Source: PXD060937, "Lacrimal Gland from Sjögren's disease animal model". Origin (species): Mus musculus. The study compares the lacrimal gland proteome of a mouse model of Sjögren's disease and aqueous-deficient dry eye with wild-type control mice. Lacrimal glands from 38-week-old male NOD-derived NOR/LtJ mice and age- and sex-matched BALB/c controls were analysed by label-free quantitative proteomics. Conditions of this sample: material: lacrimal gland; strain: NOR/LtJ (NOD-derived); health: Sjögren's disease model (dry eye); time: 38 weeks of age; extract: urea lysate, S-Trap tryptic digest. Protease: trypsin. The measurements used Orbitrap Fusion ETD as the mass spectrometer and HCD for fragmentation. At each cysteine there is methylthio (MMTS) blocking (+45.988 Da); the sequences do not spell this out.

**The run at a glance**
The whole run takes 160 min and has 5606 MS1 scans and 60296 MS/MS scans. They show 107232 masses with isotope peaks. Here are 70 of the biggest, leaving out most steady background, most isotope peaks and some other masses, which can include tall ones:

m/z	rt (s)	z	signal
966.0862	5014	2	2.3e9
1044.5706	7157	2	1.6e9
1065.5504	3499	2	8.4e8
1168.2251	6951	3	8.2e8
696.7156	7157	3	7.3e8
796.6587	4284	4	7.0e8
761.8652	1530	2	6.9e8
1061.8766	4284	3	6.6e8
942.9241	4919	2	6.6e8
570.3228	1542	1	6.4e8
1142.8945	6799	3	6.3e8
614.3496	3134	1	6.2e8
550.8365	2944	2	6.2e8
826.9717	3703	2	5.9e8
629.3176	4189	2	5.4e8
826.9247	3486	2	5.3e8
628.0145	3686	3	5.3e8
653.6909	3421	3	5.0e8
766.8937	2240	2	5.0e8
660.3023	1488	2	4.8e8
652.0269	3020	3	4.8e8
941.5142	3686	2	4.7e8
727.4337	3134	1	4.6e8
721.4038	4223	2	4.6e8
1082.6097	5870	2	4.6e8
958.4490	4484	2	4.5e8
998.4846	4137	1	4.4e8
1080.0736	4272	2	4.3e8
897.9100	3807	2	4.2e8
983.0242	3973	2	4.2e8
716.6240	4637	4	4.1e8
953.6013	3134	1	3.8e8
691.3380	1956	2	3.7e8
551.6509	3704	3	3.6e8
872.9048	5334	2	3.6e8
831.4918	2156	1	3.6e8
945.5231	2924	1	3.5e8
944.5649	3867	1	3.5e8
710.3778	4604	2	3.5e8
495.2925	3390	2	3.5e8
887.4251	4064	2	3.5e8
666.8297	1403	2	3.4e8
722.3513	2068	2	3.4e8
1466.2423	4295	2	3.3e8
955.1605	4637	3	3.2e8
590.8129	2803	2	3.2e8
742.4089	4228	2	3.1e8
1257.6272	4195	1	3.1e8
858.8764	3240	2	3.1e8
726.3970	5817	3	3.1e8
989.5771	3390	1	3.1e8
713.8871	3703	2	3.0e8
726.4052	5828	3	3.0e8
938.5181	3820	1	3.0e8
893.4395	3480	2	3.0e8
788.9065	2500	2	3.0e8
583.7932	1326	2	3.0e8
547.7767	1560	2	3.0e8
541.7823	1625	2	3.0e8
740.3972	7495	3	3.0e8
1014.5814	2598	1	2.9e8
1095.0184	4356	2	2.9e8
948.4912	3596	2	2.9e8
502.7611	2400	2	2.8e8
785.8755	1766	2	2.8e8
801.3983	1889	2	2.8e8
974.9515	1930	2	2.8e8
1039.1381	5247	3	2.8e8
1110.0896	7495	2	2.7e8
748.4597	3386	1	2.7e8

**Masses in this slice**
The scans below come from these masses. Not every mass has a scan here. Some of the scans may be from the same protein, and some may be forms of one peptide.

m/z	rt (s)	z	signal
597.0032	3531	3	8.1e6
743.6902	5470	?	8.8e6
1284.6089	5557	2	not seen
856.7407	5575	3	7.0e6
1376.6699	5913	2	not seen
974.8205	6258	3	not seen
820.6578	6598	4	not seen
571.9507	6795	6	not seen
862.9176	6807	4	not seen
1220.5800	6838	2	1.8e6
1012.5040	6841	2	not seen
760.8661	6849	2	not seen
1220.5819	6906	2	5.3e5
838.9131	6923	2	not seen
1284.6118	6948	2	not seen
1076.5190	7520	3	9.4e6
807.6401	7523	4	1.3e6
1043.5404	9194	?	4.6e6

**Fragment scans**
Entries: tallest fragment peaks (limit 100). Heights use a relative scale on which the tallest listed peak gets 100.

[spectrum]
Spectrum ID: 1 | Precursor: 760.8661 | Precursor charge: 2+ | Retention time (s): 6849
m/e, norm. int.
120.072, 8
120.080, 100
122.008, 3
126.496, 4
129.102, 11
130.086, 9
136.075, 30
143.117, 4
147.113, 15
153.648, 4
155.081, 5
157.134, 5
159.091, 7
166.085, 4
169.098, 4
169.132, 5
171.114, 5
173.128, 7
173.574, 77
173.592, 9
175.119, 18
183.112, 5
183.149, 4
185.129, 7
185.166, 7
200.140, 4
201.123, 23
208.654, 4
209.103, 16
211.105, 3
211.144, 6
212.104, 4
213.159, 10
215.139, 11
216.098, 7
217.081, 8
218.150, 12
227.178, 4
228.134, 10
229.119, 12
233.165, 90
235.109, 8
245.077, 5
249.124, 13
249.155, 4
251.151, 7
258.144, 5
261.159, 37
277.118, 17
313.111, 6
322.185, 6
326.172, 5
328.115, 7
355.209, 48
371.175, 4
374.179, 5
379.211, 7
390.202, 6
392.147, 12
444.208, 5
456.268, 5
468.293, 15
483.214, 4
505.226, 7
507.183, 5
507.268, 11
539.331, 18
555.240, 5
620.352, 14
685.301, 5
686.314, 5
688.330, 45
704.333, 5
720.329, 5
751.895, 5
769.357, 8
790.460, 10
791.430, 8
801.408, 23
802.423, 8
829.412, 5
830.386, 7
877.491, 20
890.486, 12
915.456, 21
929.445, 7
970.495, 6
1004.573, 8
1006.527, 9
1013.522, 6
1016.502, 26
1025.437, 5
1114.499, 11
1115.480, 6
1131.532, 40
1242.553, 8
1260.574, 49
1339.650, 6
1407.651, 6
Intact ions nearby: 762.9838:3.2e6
Peak identities: 147.113: y1 +K; 218.150: y2 +A; 355.209: y3 +H; 468.293: y4 +I; 539.331: y5 +A; 688.330: y6 +C; 801.408: y7 +L; 915.456: y8 +N; 1016.502: y9 +T; 1131.532: y10 +D; 1260.574: y11 +E; 1407.651: y12 +F; 704.333: y12^2; 261.159: b2 +LF; 390.202: b3 +E; 505.226: b4 +D; 720.329: b6 +TN; 129.102: y1-H2O; 130.086: y1-NH3; 200.140: y2-H2O; 201.123: y2-NH3; 1114.499: y10-NH3; 1242.553: y11-H2O; 233.165: a2; 157.134: internal AI-CO; 185.129: internal AI; 209.103: internal HA; 216.098: internal TN; 217.081: internal DT; 228.134: internal NL; 245.077: internal ED; 249.124: internal FE-CO; 251.151: internal IH; 277.118: internal FE; 322.185: internal AIH; 392.147: internal FED; 444.208: internal DTNL; 120.080: F immonium
Likeliest peptide: LFEDTNLCAIHAK
Estimated probability: 99%
Source protein: Histone H3.3 (H3-3a, P84244) (or a close relative)

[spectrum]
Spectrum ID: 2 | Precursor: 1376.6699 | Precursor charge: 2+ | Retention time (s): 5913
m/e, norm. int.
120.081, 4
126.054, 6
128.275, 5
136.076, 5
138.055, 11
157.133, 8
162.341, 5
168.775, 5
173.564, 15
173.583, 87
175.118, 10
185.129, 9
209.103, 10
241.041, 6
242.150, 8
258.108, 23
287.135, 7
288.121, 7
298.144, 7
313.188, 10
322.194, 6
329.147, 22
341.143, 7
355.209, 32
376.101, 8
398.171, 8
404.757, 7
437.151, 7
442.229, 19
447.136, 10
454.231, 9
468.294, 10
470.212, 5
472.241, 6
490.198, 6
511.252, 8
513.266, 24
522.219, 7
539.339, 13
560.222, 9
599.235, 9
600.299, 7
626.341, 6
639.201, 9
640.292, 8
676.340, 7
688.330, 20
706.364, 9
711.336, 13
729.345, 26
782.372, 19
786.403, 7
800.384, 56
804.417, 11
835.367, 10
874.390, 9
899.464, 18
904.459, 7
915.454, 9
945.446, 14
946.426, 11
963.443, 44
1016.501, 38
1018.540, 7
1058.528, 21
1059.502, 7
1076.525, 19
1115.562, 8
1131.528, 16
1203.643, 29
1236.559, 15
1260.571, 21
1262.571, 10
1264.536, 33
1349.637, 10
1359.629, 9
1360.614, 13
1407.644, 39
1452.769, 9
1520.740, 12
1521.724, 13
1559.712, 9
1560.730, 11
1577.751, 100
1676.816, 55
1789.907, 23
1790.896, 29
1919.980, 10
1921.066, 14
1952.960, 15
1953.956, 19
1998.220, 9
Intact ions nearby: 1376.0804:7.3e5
Against scan 1, this peptide measures about 1231.61 Da heavier. Shared peaks include scan 1's y4, y5, y6, y8, y9, y10, y11 and y12.
Peak identities: 355.209: y3 +HAK; 468.294: y4 +I; 539.339: y5 +A; 688.330: y6 +C; 915.454: y8 +NL; 1016.501: y9 +T; 1131.528: y10 +D; 1260.571: y11 +E; 1407.644: y12 +F; 1520.740: y13 +L; 1577.751: y14 +G; 1676.816: y15 +V; 1789.907: y16 +L; 1952.960: y17 +Y; 185.129: b2 +AL; 313.188: b3 +Q; 442.229: b4 +E; 513.266: b5 +A; 600.299: b6 +S; 729.345: b7 +E; 800.384: b8 +A; 963.443: b9 +Y; 1076.525: b10 +L; 1560.730: y14-NH3; 711.336: b7-H2O; 782.372: b8-H2O; 945.446: b9-H2O; 946.426: b9-NH3; 1058.528: b10-H2O; 1059.502: b10-NH3; 157.133: a2; 209.103: internal HA; 242.150: internal LQ; 258.108: internal QE; 288.121: internal EAS; 329.147: internal QEA; 120.081: F immonium; 136.076: Y immonium; 1790.896: y16 13C; 1953.956: y17 13C
Likeliest peptide: ALQEASEAYLVGLFEDTNLCAIHAK
Estimated probability: 99%
Source protein: Histone H3.3 (H3-3a, P84244) (or a close relative)

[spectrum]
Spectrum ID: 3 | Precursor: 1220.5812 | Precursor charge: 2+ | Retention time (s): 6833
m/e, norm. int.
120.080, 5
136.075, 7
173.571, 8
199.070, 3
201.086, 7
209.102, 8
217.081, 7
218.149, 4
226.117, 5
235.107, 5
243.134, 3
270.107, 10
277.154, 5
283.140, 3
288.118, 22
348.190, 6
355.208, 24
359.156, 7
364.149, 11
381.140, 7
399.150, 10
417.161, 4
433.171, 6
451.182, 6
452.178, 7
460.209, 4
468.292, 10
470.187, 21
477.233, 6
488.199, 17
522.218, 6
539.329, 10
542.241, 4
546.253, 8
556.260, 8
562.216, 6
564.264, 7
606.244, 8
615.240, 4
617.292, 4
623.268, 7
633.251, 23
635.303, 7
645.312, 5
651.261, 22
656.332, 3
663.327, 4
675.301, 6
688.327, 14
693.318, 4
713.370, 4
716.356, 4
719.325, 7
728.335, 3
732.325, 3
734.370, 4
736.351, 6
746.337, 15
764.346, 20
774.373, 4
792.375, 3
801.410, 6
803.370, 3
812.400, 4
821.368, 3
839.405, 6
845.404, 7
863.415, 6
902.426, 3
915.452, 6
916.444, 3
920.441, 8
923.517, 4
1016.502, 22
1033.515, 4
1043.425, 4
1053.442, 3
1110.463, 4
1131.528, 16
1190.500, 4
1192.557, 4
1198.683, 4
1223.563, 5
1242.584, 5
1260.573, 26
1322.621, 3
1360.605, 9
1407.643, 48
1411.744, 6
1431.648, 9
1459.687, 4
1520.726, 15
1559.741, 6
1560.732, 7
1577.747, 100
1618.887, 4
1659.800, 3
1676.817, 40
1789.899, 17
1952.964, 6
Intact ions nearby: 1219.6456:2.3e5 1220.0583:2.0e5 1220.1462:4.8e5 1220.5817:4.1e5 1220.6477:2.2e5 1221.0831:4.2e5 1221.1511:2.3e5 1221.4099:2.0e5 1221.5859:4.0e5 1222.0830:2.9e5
Compared with scan 2, the neutral mass is about 312.18 Da lighter. The peaks in common include scan 2's y10, y11, y12, y13, y14, y15, y16 and y17. Moved by the same mass: that scan's b5 to 201.086 (b2 here), b6 to 288.118 (b3 here), b7 to 417.161 (b4 here), b8 to 488.199 (b5 here), b9 to 651.261 (b6 here).
Peak identities: 218.149: y2 +AK; 355.208: y3 +H; 468.292: y4 +I; 539.329: y5 +A; 688.327: y6 +C; 801.410: y7 +L; 915.452: y8 +N; 1016.502: y9 +T; 1131.528: y10 +D; 1260.573: y11 +E; 1407.643: y12 +F; 1520.726: y13 +L; 1577.747: y14 +G; 1676.817: y15 +V; 1789.899: y16 +L; 1952.964: y17 +Y; 201.086: b2 +EA; 288.118: b3 +S; 417.161: b4 +E; 488.199: b5 +A; 651.261: b6 +Y; 764.346: b7 +L; 863.415: b8 +V; 920.441: b9 +G; 1033.515: b10 +L; 1559.741: y14-H2O; 1560.732: y14-NH3; 1659.800: y15-NH3; 270.107: b3-H2O; 399.150: b4-H2O; 470.187: b5-H2O; 633.251: b6-H2O; 746.337: b7-H2O; 845.404: b8-H2O; 902.426: b9-H2O; 623.268: a6; 736.351: a7; 199.070: internal SE-H2O; 209.102: internal HA; 217.081: internal SE; 235.107: internal AY; 277.154: internal YL; 348.190: internal AYL; 359.156: internal ASEA; 364.149: internal EAY; 451.182: internal SEAY; 477.233: internal EAYL; 120.080: F immonium; 136.075: Y immonium
Likeliest peptide: EASEAYLVGLFEDTNLCAIHAK
Estimated probability: 99%
Source protein: Histone H3.3 (H3-3a, P84244) (or a close relative)

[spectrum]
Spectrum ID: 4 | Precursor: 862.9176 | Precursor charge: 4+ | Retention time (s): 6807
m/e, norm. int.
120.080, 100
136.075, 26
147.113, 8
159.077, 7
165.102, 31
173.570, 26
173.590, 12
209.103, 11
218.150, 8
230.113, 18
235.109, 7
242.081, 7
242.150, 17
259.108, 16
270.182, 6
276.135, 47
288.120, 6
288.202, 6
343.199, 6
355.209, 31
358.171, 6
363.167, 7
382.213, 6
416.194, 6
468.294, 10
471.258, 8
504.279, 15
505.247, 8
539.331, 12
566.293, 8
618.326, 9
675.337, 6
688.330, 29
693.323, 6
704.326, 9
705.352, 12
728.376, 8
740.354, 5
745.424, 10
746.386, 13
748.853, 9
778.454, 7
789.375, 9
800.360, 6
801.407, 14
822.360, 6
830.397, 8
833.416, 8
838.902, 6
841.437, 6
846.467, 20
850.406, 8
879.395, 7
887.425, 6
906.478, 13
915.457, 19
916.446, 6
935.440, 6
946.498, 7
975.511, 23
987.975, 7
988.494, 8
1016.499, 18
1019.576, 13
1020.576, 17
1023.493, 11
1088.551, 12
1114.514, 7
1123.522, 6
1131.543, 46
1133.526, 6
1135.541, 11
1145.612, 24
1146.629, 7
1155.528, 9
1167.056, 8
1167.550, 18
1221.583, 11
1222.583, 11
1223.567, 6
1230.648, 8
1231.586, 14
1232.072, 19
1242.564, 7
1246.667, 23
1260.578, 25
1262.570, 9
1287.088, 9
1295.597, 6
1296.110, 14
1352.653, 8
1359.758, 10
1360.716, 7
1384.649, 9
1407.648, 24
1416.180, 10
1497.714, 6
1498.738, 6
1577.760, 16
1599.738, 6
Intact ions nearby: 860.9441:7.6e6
Peak identities: no assignments
Likeliest peptide: unassigned

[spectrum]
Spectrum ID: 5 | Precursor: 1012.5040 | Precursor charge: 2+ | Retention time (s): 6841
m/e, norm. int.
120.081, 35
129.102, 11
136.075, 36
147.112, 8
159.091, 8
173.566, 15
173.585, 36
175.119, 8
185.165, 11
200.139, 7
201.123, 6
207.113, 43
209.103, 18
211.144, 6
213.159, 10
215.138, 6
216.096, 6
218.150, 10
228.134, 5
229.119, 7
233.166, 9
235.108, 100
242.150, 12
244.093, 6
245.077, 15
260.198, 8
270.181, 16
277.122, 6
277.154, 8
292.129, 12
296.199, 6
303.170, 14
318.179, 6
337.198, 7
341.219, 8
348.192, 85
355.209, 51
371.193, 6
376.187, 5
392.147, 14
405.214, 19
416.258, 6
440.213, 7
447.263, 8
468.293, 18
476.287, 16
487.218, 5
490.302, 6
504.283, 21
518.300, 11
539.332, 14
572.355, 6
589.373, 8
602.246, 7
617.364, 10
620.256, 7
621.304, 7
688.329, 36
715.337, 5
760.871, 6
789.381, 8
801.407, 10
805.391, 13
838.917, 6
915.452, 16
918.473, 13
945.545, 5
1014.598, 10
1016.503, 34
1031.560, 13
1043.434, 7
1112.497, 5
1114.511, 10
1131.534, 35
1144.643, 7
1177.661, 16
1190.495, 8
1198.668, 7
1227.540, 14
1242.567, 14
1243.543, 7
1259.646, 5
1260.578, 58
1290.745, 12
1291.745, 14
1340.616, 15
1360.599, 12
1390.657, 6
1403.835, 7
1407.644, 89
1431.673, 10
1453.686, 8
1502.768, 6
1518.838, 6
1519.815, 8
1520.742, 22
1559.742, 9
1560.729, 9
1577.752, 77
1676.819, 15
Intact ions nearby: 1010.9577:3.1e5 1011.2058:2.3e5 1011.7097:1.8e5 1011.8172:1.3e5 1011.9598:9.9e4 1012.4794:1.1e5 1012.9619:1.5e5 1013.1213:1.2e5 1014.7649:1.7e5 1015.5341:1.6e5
Against scan 3, this peptide measures about 416.15 Da lighter. Shared peaks include scan 3's y8, y9, y10, y11, y12, y13, y14 and y15. Moved by the same mass: scan 3's b6 to 235.108 (b2 here), b7 to 348.192 (b3 here), b8 to 447.263 (b4 here), b9 to 504.283 (b5 here), b10 to 617.364 (b6 here).
Peak identities: 147.112: y1 +K; 218.150: y2 +A; 355.209: y3 +H; 468.293: y4 +I; 539.332: y5 +A; 688.329: y6 +C; 801.407: y7 +L; 915.452: y8 +N; 1016.503: y9 +T; 1131.534: y10 +D; 1260.578: y11 +E; 1407.644: y12 +F; 1520.742: y13 +L; 760.871: y13^2; 1577.752: y14 +G; 789.381: y14^2; 1676.819: y15 +V; 838.917: y15^2; 235.108: b2 +AY; 348.192: b3 +L; 447.263: b4 +V; 504.283: b5 +G; 617.364: b6 +L; 129.102: y1-H2O; 200.139: y2-H2O; 201.123: y2-NH3; 337.198: y3-H2O; 1114.511: y10-NH3; 1242.567: y11-H2O; 1243.543: y11-NH3; 1559.742: y14-H2O; 1560.729: y14-NH3; 207.113: a2; 476.287: a5; 589.373: a6; 185.165: internal LV-CO; 209.103: internal HA; 213.159: internal LV; 228.134: internal NL; 245.077: internal ED; 270.181: internal LVG; 277.154: internal YL; 318.179: internal GLF; 392.147: internal FED; 120.081: F immonium; 136.075: Y immonium
Likeliest peptide: AYLVGLFEDTNLCAIHAK
Estimated probability: 99%
Source protein: Histone H3.3 (H3-3a, P84244) (or a close relative)

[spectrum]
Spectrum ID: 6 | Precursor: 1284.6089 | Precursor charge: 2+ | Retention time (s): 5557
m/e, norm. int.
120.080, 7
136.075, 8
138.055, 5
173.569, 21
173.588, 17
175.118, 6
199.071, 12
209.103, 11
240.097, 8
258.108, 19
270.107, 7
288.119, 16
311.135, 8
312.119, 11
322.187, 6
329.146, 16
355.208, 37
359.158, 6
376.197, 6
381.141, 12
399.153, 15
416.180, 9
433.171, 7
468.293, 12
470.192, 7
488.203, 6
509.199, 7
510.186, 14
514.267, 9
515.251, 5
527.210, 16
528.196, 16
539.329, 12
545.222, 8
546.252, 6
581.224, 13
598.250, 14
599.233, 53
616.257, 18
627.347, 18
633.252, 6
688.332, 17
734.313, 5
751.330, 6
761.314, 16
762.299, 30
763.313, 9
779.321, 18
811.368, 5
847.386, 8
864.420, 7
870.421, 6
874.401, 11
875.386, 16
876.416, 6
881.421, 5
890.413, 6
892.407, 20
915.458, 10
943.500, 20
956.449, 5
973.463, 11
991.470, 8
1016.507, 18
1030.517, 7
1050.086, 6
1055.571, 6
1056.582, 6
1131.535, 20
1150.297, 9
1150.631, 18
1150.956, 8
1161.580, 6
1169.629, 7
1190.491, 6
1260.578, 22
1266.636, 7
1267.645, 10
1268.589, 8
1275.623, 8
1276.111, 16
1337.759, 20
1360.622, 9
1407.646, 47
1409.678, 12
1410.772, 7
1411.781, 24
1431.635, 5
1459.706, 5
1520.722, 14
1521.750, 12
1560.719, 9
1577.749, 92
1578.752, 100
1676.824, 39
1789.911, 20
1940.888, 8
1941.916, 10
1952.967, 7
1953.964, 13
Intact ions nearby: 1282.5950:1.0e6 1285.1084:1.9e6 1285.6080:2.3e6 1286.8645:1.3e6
Against scan 3, this peptide measures about 128.06 Da heavier. Shared peaks include scan 3's y10, y11, y12, y13, y14, y15, y16 and y17. Shifted by that mass: scan 3's b2 to 329.146 (b3 here), b3 to 416.180 (b4 here), b4 to 545.222 (b5 here), b5 to 616.257 (b6 here), b6 to 779.321 (b7 here).
Peak identities: 355.208: y3 +HAK; 468.293: y4 +I; 539.329: y5 +A; 688.332: y6 +C; 915.458: y8 +NL; 1016.507: y9 +T; 1131.535: y10 +D; 1260.578: y11 +E; 1407.646: y12 +F; 1520.722: y13 +L; 1577.749: y14 +G; 1676.824: y15 +V; 1789.911: y16 +L; 1952.967: y17 +Y; 258.108: b2 +QE; 329.146: b3 +A; 416.180: b4 +S; 545.222: b5 +E; 616.257: b6 +A; 779.321: b7 +Y; 892.407: b8 +L; 991.470: b9 +V; 1161.580: b11 +GL; 1560.719: y14-NH3; 240.097: b2-H2O; 311.135: b3-H2O; 312.119: b3-NH3; 399.153: b4-NH3; 527.210: b5-H2O; 528.196: b5-NH3; 598.250: b6-H2O; 599.233: b6-NH3; 761.314: b7-H2O; 762.299: b7-NH3; 874.401: b8-H2O; 875.386: b8-NH3; 973.463: b9-H2O; 751.330: a7; 1275.623: precursor-H2O^2; 1276.111: precursor-NH3^2; 209.103: internal HA; 270.107: internal EAS-H2O; 288.119: internal EAS; 322.187: internal AIH; 359.158: internal ASEA; 120.080: F immonium; 136.075: Y immonium; 1578.752: y14 13C; 1953.964: y17 13C
Likeliest peptide: QEASEAYLVGLFEDTNLCAIHAK
Estimated probability: 99%
Source protein: Histone H3.3 (H3-3a, P84244) (or a close relative)

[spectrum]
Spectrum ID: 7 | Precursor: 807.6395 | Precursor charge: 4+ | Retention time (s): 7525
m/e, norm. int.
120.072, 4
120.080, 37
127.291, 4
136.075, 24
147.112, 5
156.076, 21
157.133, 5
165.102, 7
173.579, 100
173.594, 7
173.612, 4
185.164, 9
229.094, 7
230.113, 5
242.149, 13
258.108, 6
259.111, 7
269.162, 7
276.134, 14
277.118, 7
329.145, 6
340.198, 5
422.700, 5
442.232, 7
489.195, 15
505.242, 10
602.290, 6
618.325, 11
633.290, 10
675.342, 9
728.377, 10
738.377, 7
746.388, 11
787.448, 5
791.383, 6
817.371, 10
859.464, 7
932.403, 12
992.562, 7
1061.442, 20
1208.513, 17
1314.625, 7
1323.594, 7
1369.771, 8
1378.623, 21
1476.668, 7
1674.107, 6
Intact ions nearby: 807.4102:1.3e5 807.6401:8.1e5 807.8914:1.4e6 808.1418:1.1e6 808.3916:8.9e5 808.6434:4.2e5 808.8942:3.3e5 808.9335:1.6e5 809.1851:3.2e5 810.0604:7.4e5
Peak identities: 156.076: y1 +H; 269.162: y2 +I; 340.198: y3 +A; 489.195: y4 +C; 602.290: y5 +L; 817.371: y7 +TN; 932.403: y8 +D; 1061.442: y9 +E; 1208.513: y10 +F; 1378.623: y12 +GL; 276.134: b2 +FQ; 505.242: b5 +SAA; 618.325: b6 +I; 675.342: b7 +G; 746.388: b8 +A; 859.464: b9 +L; 259.111: b2-NH3; 728.377: b8-H2O; 230.113: internal SAA; 242.149: internal LQ; 258.108: internal QE; 277.118: internal FE; 329.145: internal QEA; 442.232: internal ALQE; 120.080: F immonium; 136.075: Y immonium
Likeliest peptide: FQSAAIGALQEASEAYLVGLFEDTNLCAIH
Estimated probability: 99%
Source protein: Histone H3.3 (H3-3a, P84244) (or a close relative)

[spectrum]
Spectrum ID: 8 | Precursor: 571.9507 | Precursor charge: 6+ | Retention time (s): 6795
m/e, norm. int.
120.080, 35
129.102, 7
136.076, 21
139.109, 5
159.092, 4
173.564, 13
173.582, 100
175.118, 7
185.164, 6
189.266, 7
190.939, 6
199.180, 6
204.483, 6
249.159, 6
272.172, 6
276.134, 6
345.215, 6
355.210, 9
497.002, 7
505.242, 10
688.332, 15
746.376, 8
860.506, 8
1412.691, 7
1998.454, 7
Relative to scan 7, this peptide measures about 199.13 Da heavier. Shared peaks include that scan's b2, b5 and b8. Shifted by that mass: scan 7's y1 to 355.210 (y3 here), y4 to 688.332 (y6 here).
Peak identities: 355.210: y3 +HAK; 688.332: y6 +CAI; 276.134: b2 +FQ; 505.242: b5 +SAA; 746.376: b8 +IGA; 129.102: y1-H2O; 120.080: F immonium; 136.076: Y immonium
Likeliest peptide: FQSAAIGALQEASEAYLVGLFEDTNLCAIHAK
Estimated probability: 60%
Source protein: Histone H3.3 (H3-3a, P84244) (or a close relative), if the peptide is right

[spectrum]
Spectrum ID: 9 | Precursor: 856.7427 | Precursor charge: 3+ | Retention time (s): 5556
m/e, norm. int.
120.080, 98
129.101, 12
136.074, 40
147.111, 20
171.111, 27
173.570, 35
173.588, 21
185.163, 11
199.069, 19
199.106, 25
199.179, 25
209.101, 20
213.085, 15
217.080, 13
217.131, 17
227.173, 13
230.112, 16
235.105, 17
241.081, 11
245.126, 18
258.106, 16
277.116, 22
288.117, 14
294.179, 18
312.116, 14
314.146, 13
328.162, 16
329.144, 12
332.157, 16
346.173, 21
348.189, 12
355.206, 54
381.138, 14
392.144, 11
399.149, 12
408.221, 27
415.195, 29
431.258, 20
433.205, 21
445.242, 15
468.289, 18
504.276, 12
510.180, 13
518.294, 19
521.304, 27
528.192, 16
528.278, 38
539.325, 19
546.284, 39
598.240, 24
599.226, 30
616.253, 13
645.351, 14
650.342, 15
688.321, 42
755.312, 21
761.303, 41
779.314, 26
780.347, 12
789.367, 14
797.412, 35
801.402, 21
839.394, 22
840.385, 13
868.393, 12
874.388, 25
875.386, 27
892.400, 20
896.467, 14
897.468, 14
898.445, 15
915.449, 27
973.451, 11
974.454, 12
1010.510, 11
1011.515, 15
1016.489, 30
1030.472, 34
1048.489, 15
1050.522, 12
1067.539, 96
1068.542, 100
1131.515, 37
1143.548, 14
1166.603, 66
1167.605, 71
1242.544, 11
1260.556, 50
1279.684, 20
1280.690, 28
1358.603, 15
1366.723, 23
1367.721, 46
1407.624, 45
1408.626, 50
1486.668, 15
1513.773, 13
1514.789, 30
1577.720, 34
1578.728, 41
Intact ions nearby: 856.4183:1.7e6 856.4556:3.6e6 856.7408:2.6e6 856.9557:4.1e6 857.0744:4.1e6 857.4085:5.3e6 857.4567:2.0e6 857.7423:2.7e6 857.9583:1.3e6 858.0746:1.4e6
The same neutral mass as scan 6, in a different charge state and at about the same time. Shared peaks include scan 6's y5, y6, y8, y9, y10, y11, y12 and y14.
Peak identities: 147.111: y1 +K; 355.206: y3 +HA; 468.289: y4 +I; 539.325: y5 +A; 688.321: y6 +C; 801.402: y7 +L; 915.449: y8 +N; 1016.489: y9 +T; 1131.515: y10 +D; 1260.556: y11 +E; 1407.624: y12 +F; 1577.720: y14 +GL; 789.367: y14^2; 258.106: b2 +QE; 329.144: b3 +A; 616.253: b6 +SEA; 779.314: b7 +Y; 892.400: b8 +L; 1048.489: b10 +VG; 129.101: y1-H2O; 1242.544: y11-H2O; 241.081: b2-NH3; 312.116: b3-NH3; 399.149: b4-NH3; 528.192: b5-NH3; 598.240: b6-H2O; 599.226: b6-NH3; 761.303: b7-H2O; 874.388: b8-H2O; 973.451: b9-H2O; 1030.472: b10-H2O; 1143.548: b11-H2O; 230.112: a2; 288.117: internal EAS; 348.189: internal AYL; 392.144: internal FED; 120.080: F immonium; 136.074: Y immonium; 875.386: b8-H2O 13C; 974.454: b9-H2O 13C; 1408.626: y12 13C; 1578.728: y14 13C
Likeliest peptide: QEASEAYLVGLFEDTNLCAIHAK
Estimated probability: 99%
Source protein: Histone H3.3 (H3-3a, P84244) (or a close relative)

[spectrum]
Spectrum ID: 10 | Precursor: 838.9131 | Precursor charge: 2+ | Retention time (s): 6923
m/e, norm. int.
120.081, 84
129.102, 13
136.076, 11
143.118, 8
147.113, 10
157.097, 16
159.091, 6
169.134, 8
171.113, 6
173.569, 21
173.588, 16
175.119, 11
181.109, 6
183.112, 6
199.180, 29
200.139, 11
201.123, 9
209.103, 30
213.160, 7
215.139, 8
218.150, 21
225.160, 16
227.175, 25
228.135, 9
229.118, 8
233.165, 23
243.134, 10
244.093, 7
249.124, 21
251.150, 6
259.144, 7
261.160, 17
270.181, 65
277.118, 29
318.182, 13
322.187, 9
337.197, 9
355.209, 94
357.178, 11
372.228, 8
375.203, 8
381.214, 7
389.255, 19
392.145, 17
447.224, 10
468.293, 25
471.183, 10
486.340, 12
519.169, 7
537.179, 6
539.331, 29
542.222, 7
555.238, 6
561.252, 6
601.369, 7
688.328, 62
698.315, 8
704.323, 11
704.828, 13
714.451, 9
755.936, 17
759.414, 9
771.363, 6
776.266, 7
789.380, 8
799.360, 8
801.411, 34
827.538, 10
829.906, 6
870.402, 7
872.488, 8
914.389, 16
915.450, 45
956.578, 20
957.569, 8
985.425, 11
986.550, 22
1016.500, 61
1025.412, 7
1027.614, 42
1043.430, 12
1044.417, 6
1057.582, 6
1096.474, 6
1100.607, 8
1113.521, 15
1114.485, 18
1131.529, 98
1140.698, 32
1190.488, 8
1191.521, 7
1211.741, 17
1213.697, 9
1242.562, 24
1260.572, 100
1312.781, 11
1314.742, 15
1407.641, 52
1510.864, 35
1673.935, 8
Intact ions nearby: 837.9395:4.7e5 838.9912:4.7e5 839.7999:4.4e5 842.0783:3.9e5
Compared with scan 1, this peptide measures about 156.09 Da heavier. Shared peaks include scan 1's y6, y7, y8, y9, y10, y11, y12 and y12^2.
Peak identities: 147.113: y1 +K; 218.150: y2 +A; 355.209: y3 +H; 468.293: y4 +I; 539.331: y5 +A; 688.328: y6 +C; 801.411: y7 +L; 915.450: y8 +N; 1016.500: y9 +T; 1131.529: y10 +D; 1260.572: y11 +E; 1407.641: y12 +F; 704.323: y12^2; 789.380: y14^2 +GL; 157.097: b2 +VG; 270.181: b3 +L; 200.139: y2-H2O; 201.123: y2-NH3; 337.197: y3-H2O; 1113.521: y10-H2O; 1242.562: y11-H2O; 1191.521: b11-H2O; 129.102: a2; 829.906: precursor-H2O^2; 143.118: internal GL-CO; 171.113: internal GL; 181.109: internal HA-CO; 209.103: internal HA; 228.135: internal NL; 233.165: internal LF-CO; 249.124: internal FE-CO; 251.150: internal IH; 261.160: internal LF; 277.118: internal FE; 318.182: internal GLF; 322.187: internal AIH; 392.145: internal FED; 447.224: internal GLFE; 471.183: internal CAIH; 120.081: F immonium; 704.828: y12^2 13C
Likeliest peptide: VGLFEDTNLCAIHAK
Estimated probability: 99%
Source protein: Histone H3.3 (H3-3a, P84244) (or a close relative)

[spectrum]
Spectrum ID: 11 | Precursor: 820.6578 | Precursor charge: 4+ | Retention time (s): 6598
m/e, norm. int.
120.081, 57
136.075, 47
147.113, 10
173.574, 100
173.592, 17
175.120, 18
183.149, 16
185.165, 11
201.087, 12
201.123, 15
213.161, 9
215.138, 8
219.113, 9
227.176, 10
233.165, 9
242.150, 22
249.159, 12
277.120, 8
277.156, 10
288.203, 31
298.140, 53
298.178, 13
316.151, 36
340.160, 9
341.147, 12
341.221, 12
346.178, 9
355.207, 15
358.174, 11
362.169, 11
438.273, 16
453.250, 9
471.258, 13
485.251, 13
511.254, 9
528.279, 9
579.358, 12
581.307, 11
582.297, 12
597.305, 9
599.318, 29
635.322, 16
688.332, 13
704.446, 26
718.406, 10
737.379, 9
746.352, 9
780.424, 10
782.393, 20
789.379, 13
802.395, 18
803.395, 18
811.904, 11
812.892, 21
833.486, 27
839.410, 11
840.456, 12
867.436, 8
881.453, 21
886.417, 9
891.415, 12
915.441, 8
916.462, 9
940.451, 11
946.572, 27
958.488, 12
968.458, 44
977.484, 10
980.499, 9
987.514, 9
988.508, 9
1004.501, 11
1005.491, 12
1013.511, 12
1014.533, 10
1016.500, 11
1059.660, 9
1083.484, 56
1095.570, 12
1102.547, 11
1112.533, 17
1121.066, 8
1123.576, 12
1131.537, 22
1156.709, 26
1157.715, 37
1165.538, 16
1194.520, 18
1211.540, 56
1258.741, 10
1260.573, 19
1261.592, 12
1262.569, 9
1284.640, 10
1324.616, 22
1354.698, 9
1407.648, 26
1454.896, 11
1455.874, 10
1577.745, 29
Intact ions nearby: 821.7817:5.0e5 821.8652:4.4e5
Against scan 2, this peptide measures about 527.28 Da heavier. The peaks in common include that scan's y3, y6, y8, y9, y10, y11, y12 and y14. Moved by the same mass: scan 2's b3 to 840.456 (b9 here).
Peak identities: 147.113: y1 +K; 355.207: y3 +HA; 688.332: y6 +CAI; 915.441: y8 +NL; 1016.500: y9 +T; 1131.537: y10 +D; 1260.573: y11 +E; 1407.648: y12 +F; 1577.745: y14 +GL; 789.379: y14^2; 597.305: y16^3 +LV; 358.174: b4; 471.258: b5 +I; 528.279: b6 +G; 599.318: b7 +A; 840.456: b9 +LQ; 201.123: y2-NH3; 968.458: y17-NH3^2; 340.160: b4-H2O; 341.147: b4-NH3; 453.250: b5-H2O; 511.254: b6-NH3; 581.307: b7-H2O; 582.297: b7-NH3; 242.150: internal AIG; 120.081: F immonium; 136.075: Y immonium
Likeliest peptide: QSAAIGALQEASEAYLVGLFEDTNLCAIHAK
Estimated probability: 99%
Source protein: Histone H3.3 (H3-3a, P84244) (or a close relative)

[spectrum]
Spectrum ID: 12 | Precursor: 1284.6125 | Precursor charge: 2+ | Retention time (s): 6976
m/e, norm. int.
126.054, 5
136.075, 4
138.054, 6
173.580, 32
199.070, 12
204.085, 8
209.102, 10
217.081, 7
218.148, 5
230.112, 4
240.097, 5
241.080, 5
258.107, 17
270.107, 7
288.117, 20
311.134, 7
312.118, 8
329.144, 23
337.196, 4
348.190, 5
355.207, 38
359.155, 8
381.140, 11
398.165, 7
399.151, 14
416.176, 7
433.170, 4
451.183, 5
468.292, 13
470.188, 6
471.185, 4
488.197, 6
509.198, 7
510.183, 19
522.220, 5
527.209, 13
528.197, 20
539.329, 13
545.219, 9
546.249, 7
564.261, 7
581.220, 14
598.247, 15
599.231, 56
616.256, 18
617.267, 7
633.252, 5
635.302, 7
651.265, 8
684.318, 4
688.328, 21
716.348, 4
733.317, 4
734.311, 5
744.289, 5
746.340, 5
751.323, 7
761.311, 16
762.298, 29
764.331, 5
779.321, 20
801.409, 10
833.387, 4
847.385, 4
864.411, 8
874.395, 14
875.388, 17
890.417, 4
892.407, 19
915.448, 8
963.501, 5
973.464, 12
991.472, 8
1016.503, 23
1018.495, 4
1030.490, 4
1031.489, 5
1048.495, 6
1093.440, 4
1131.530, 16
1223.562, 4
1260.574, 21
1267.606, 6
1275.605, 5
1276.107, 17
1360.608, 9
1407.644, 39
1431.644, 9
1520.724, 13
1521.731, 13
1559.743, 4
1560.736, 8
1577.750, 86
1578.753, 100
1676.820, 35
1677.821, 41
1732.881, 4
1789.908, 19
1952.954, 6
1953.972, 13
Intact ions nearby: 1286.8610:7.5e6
The same neutral mass as scan 9, in a different charge state, but 24 min later. Shared peaks include that scan's y6, y7, y8, y9, y10, y11, y12 and y14.
Peak identities: 218.148: y2 +AK; 355.207: y3 +H; 468.292: y4 +I; 539.329: y5 +A; 688.328: y6 +C; 801.409: y7 +L; 915.448: y8 +N; 1016.503: y9 +T; 1131.530: y10 +D; 1260.574: y11 +E; 1407.644: y12 +F; 1520.724: y13 +L; 1577.750: y14 +G; 1676.820: y15 +V; 1789.908: y16 +L; 1952.954: y17 +Y; 258.107: b2 +QE; 329.144: b3 +A; 416.176: b4 +S; 545.219: b5 +E; 616.256: b6 +A; 779.321: b7 +Y; 892.407: b8 +L; 991.472: b9 +V; 1048.495: b10 +G; 337.196: y3-H2O; 1559.743: y14-H2O; 1560.736: y14-NH3; 240.097: b2-H2O; 241.080: b2-NH3; 311.134: b3-H2O; 312.118: b3-NH3; 398.165: b4-H2O; 399.151: b4-NH3; 527.209: b5-H2O; 528.197: b5-NH3; 598.247: b6-H2O; 599.231: b6-NH3; 761.311: b7-H2O; 762.298: b7-NH3; 874.395: b8-H2O; 875.388: b8-NH3; 973.464: b9-H2O; 1030.490: b10-H2O; 230.112: a2; 751.323: a7; 864.411: a8; 1275.605: precursor-H2O^2; 1276.107: precursor-NH3^2; 199.070: internal SE-H2O; 209.102: internal HA; 217.081: internal SE; 270.107: internal EAS-H2O; 288.117: internal EAS; 348.190: internal AYL; 359.155: internal ASEA; 451.183: internal SEAY; 471.185: internal CAIH; 136.075: Y immonium; 1031.489: b10-H2O 13C; 1521.731: y13 13C; 1578.753: y14 13C; 1677.821: y15 13C; 1953.972: y17 13C
Likeliest peptide: QEASEAYLVGLFEDTNLCAIHAK
Estimated probability: 99%
Source protein: Histone H3.3 (H3-3a, P84244) (or a close relative)

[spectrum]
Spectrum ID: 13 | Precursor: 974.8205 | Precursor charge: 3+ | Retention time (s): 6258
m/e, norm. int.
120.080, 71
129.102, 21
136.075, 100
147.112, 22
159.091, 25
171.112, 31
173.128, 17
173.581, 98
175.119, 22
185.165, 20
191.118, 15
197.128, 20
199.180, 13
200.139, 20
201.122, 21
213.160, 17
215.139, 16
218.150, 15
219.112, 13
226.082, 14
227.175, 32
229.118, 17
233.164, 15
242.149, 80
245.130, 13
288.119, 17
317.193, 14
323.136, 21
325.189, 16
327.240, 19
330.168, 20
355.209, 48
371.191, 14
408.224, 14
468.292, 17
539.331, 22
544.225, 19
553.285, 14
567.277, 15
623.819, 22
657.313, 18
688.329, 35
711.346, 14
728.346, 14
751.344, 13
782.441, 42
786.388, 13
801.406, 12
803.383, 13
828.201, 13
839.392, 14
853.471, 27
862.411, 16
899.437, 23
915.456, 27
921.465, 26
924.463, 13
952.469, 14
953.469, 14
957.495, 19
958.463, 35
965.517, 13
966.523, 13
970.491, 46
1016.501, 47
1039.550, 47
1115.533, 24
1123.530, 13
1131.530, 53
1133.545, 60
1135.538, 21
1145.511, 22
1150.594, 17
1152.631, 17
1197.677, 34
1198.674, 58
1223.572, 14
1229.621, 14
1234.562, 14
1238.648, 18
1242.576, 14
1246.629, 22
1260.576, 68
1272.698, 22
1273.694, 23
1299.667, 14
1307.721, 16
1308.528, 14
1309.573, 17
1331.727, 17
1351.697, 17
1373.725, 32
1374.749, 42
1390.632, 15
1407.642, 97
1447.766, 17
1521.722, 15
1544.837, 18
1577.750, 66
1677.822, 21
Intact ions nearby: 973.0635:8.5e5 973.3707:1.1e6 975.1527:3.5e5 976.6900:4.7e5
Compared with scan 2, the neutral mass is about 170.11 Da heavier. The peaks in common include that scan's y5, y6, y8, y9, y10, y11, y12 and y14. Moved by the same mass: scan 2's b8 to 970.491 (b10 here), b9 to 1133.545 (b11 here), b10 to 1246.629 (b12 here).
Peak identities: 147.112: y1 +K; 218.150: y2 +A; 355.209: y3 +H; 468.292: y4 +I; 539.331: y5 +A; 688.329: y6 +C; 801.406: y7 +L; 915.456: y8 +N; 1016.501: y9 +T; 1131.530: y10 +D; 1260.576: y11 +E; 1407.642: y12 +F; 1577.750: y14 +GL; 171.112: b2 +IG; 242.149: b3 +A; 899.437: b9; 970.491: b10 +A; 1133.545: b11 +Y; 1246.629: b12 +L; 129.102: y1-H2O; 200.139: y2-H2O; 201.122: y2-NH3; 1242.576: y11-H2O; 952.469: b10-H2O; 953.469: b10-NH3; 1115.533: b11-H2O; 1229.621: b12-NH3; 185.165: internal LV-CO; 213.160: internal LV; 288.119: internal EAS; 371.191: internal LQE; 120.080: F immonium; 136.075: Y immonium
Likeliest peptide: IGALQEASEAYLVGLFEDTNLCAIHAK
Estimated probability: 99%
Source protein: Histone H3.3 (H3-3a, P84244) (or a close relative)

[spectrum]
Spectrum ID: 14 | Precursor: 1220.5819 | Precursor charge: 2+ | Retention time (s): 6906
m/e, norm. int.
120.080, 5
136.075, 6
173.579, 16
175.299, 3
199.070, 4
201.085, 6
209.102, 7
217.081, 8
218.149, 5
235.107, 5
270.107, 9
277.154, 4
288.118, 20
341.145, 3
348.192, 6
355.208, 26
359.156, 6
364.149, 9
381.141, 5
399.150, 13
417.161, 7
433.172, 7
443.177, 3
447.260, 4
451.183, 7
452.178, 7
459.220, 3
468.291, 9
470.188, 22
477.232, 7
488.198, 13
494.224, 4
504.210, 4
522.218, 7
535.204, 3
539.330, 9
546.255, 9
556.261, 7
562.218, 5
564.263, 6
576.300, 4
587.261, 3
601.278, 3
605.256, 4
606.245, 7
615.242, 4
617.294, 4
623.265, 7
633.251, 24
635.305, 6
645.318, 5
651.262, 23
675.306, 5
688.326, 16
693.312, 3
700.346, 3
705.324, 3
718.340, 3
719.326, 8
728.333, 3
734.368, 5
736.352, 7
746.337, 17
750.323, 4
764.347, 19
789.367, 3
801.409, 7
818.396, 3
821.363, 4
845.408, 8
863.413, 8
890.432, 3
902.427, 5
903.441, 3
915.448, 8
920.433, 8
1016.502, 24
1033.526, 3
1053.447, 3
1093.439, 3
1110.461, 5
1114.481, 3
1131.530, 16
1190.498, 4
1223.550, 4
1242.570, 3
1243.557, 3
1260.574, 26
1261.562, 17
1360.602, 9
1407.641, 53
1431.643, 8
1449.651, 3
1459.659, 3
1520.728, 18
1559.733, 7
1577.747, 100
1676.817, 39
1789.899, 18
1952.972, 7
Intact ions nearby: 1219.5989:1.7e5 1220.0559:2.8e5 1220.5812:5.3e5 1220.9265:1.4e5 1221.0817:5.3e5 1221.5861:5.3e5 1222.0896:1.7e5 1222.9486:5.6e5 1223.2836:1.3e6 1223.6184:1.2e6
Same precursor as scan 3. Shared peaks include scan 3's y10, y11, y12, y13, y14, y15, y16 and y17.
Peak identities: 218.149: y2 +AK; 355.208: y3 +H; 468.291: y4 +I; 539.330: y5 +A; 688.326: y6 +C; 801.409: y7 +L; 915.448: y8 +N; 1016.502: y9 +T; 1131.530: y10 +D; 1260.574: y11 +E; 1407.641: y12 +F; 1520.728: y13 +L; 1577.747: y14 +G; 789.367: y14^2; 1676.817: y15 +V; 1789.899: y16 +L; 1952.972: y17 +Y; 201.085: b2 +EA; 288.118: b3 +S; 417.161: b4 +E; 488.198: b5 +A; 651.262: b6 +Y; 764.347: b7 +L; 863.413: b8 +V; 920.433: b9 +G; 1033.526: b10 +L; 1242.570: y11-H2O; 1243.557: y11-NH3; 1559.733: y14-H2O; 270.107: b3-H2O; 399.150: b4-H2O; 470.188: b5-H2O; 633.251: b6-H2O; 746.337: b7-H2O; 845.408: b8-H2O; 902.427: b9-H2O; 623.265: a6; 736.352: a7; 199.070: internal SE-H2O; 209.102: internal HA; 217.081: internal SE; 235.107: internal AY; 277.154: internal YL; 348.192: internal AYL; 359.156: internal ASEA; 364.149: internal EAY; 447.260: internal AYLV; 451.183: internal SEAY; 477.232: internal EAYL; 120.080: F immonium; 136.075: Y immonium
Likeliest peptide: EASEAYLVGLFEDTNLCAIHAK
Estimated probability: 99%
Source protein: Histone H3.3 (H3-3a, P84244) (or a close relative)

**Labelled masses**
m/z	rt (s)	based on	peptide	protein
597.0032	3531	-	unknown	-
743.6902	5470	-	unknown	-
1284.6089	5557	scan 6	QEASEAYLVGLFEDTNLCAIHAK	H3-3a (or a close relative)
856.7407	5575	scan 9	QEASEAYLVGLFEDTNLCAIHAK	H3-3a (or a close relative)
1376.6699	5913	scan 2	ALQEASEAYLVGLFEDTNLCAIHAK	H3-3a (or a close relative)
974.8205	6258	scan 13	IGALQEASEAYLVGLFEDTNLCAIHAK	H3-3a (or a close relative)
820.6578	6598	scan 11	QSAAIGALQEASEAYLVGLFEDTNLCAIHAK	H3-3a (or a close relative)
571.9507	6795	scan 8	FQSAAIGALQEASEAYLVGLFEDTNLCAIHAK (uncertain)	H3-3a (or a close relative), if the peptide is right
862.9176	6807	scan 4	unknown	-
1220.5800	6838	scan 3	EASEAYLVGLFEDTNLCAIHAK	H3-3a (or a close relative)
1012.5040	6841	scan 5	AYLVGLFEDTNLCAIHAK	H3-3a (or a close relative)
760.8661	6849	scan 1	LFEDTNLCAIHAK	H3-3a (or a close relative)
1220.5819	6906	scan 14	EASEAYLVGLFEDTNLCAIHAK	H3-3a (or a close relative)
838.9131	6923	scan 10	VGLFEDTNLCAIHAK	H3-3a (or a close relative)
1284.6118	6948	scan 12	QEASEAYLVGLFEDTNLCAIHAK	H3-3a (or a close relative)
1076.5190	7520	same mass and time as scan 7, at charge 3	FQSAAIGALQEASEAYLVGLFEDTNLCAIH	H3-3a (or a close relative)
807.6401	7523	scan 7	FQSAAIGALQEASEAYLVGLFEDTNLCAIH	H3-3a (or a close relative)
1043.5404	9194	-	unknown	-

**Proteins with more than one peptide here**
- Scans 1, 2, 3, 5, 6, 7, 9, 10, 11, 12, 13 and 14: 9 peptides of Histone H3.3 (H3-3a, P84244). These scans cover residues 85-116 of its 136 residues. Each could also come from a close relative. Scan 8 may belong here too.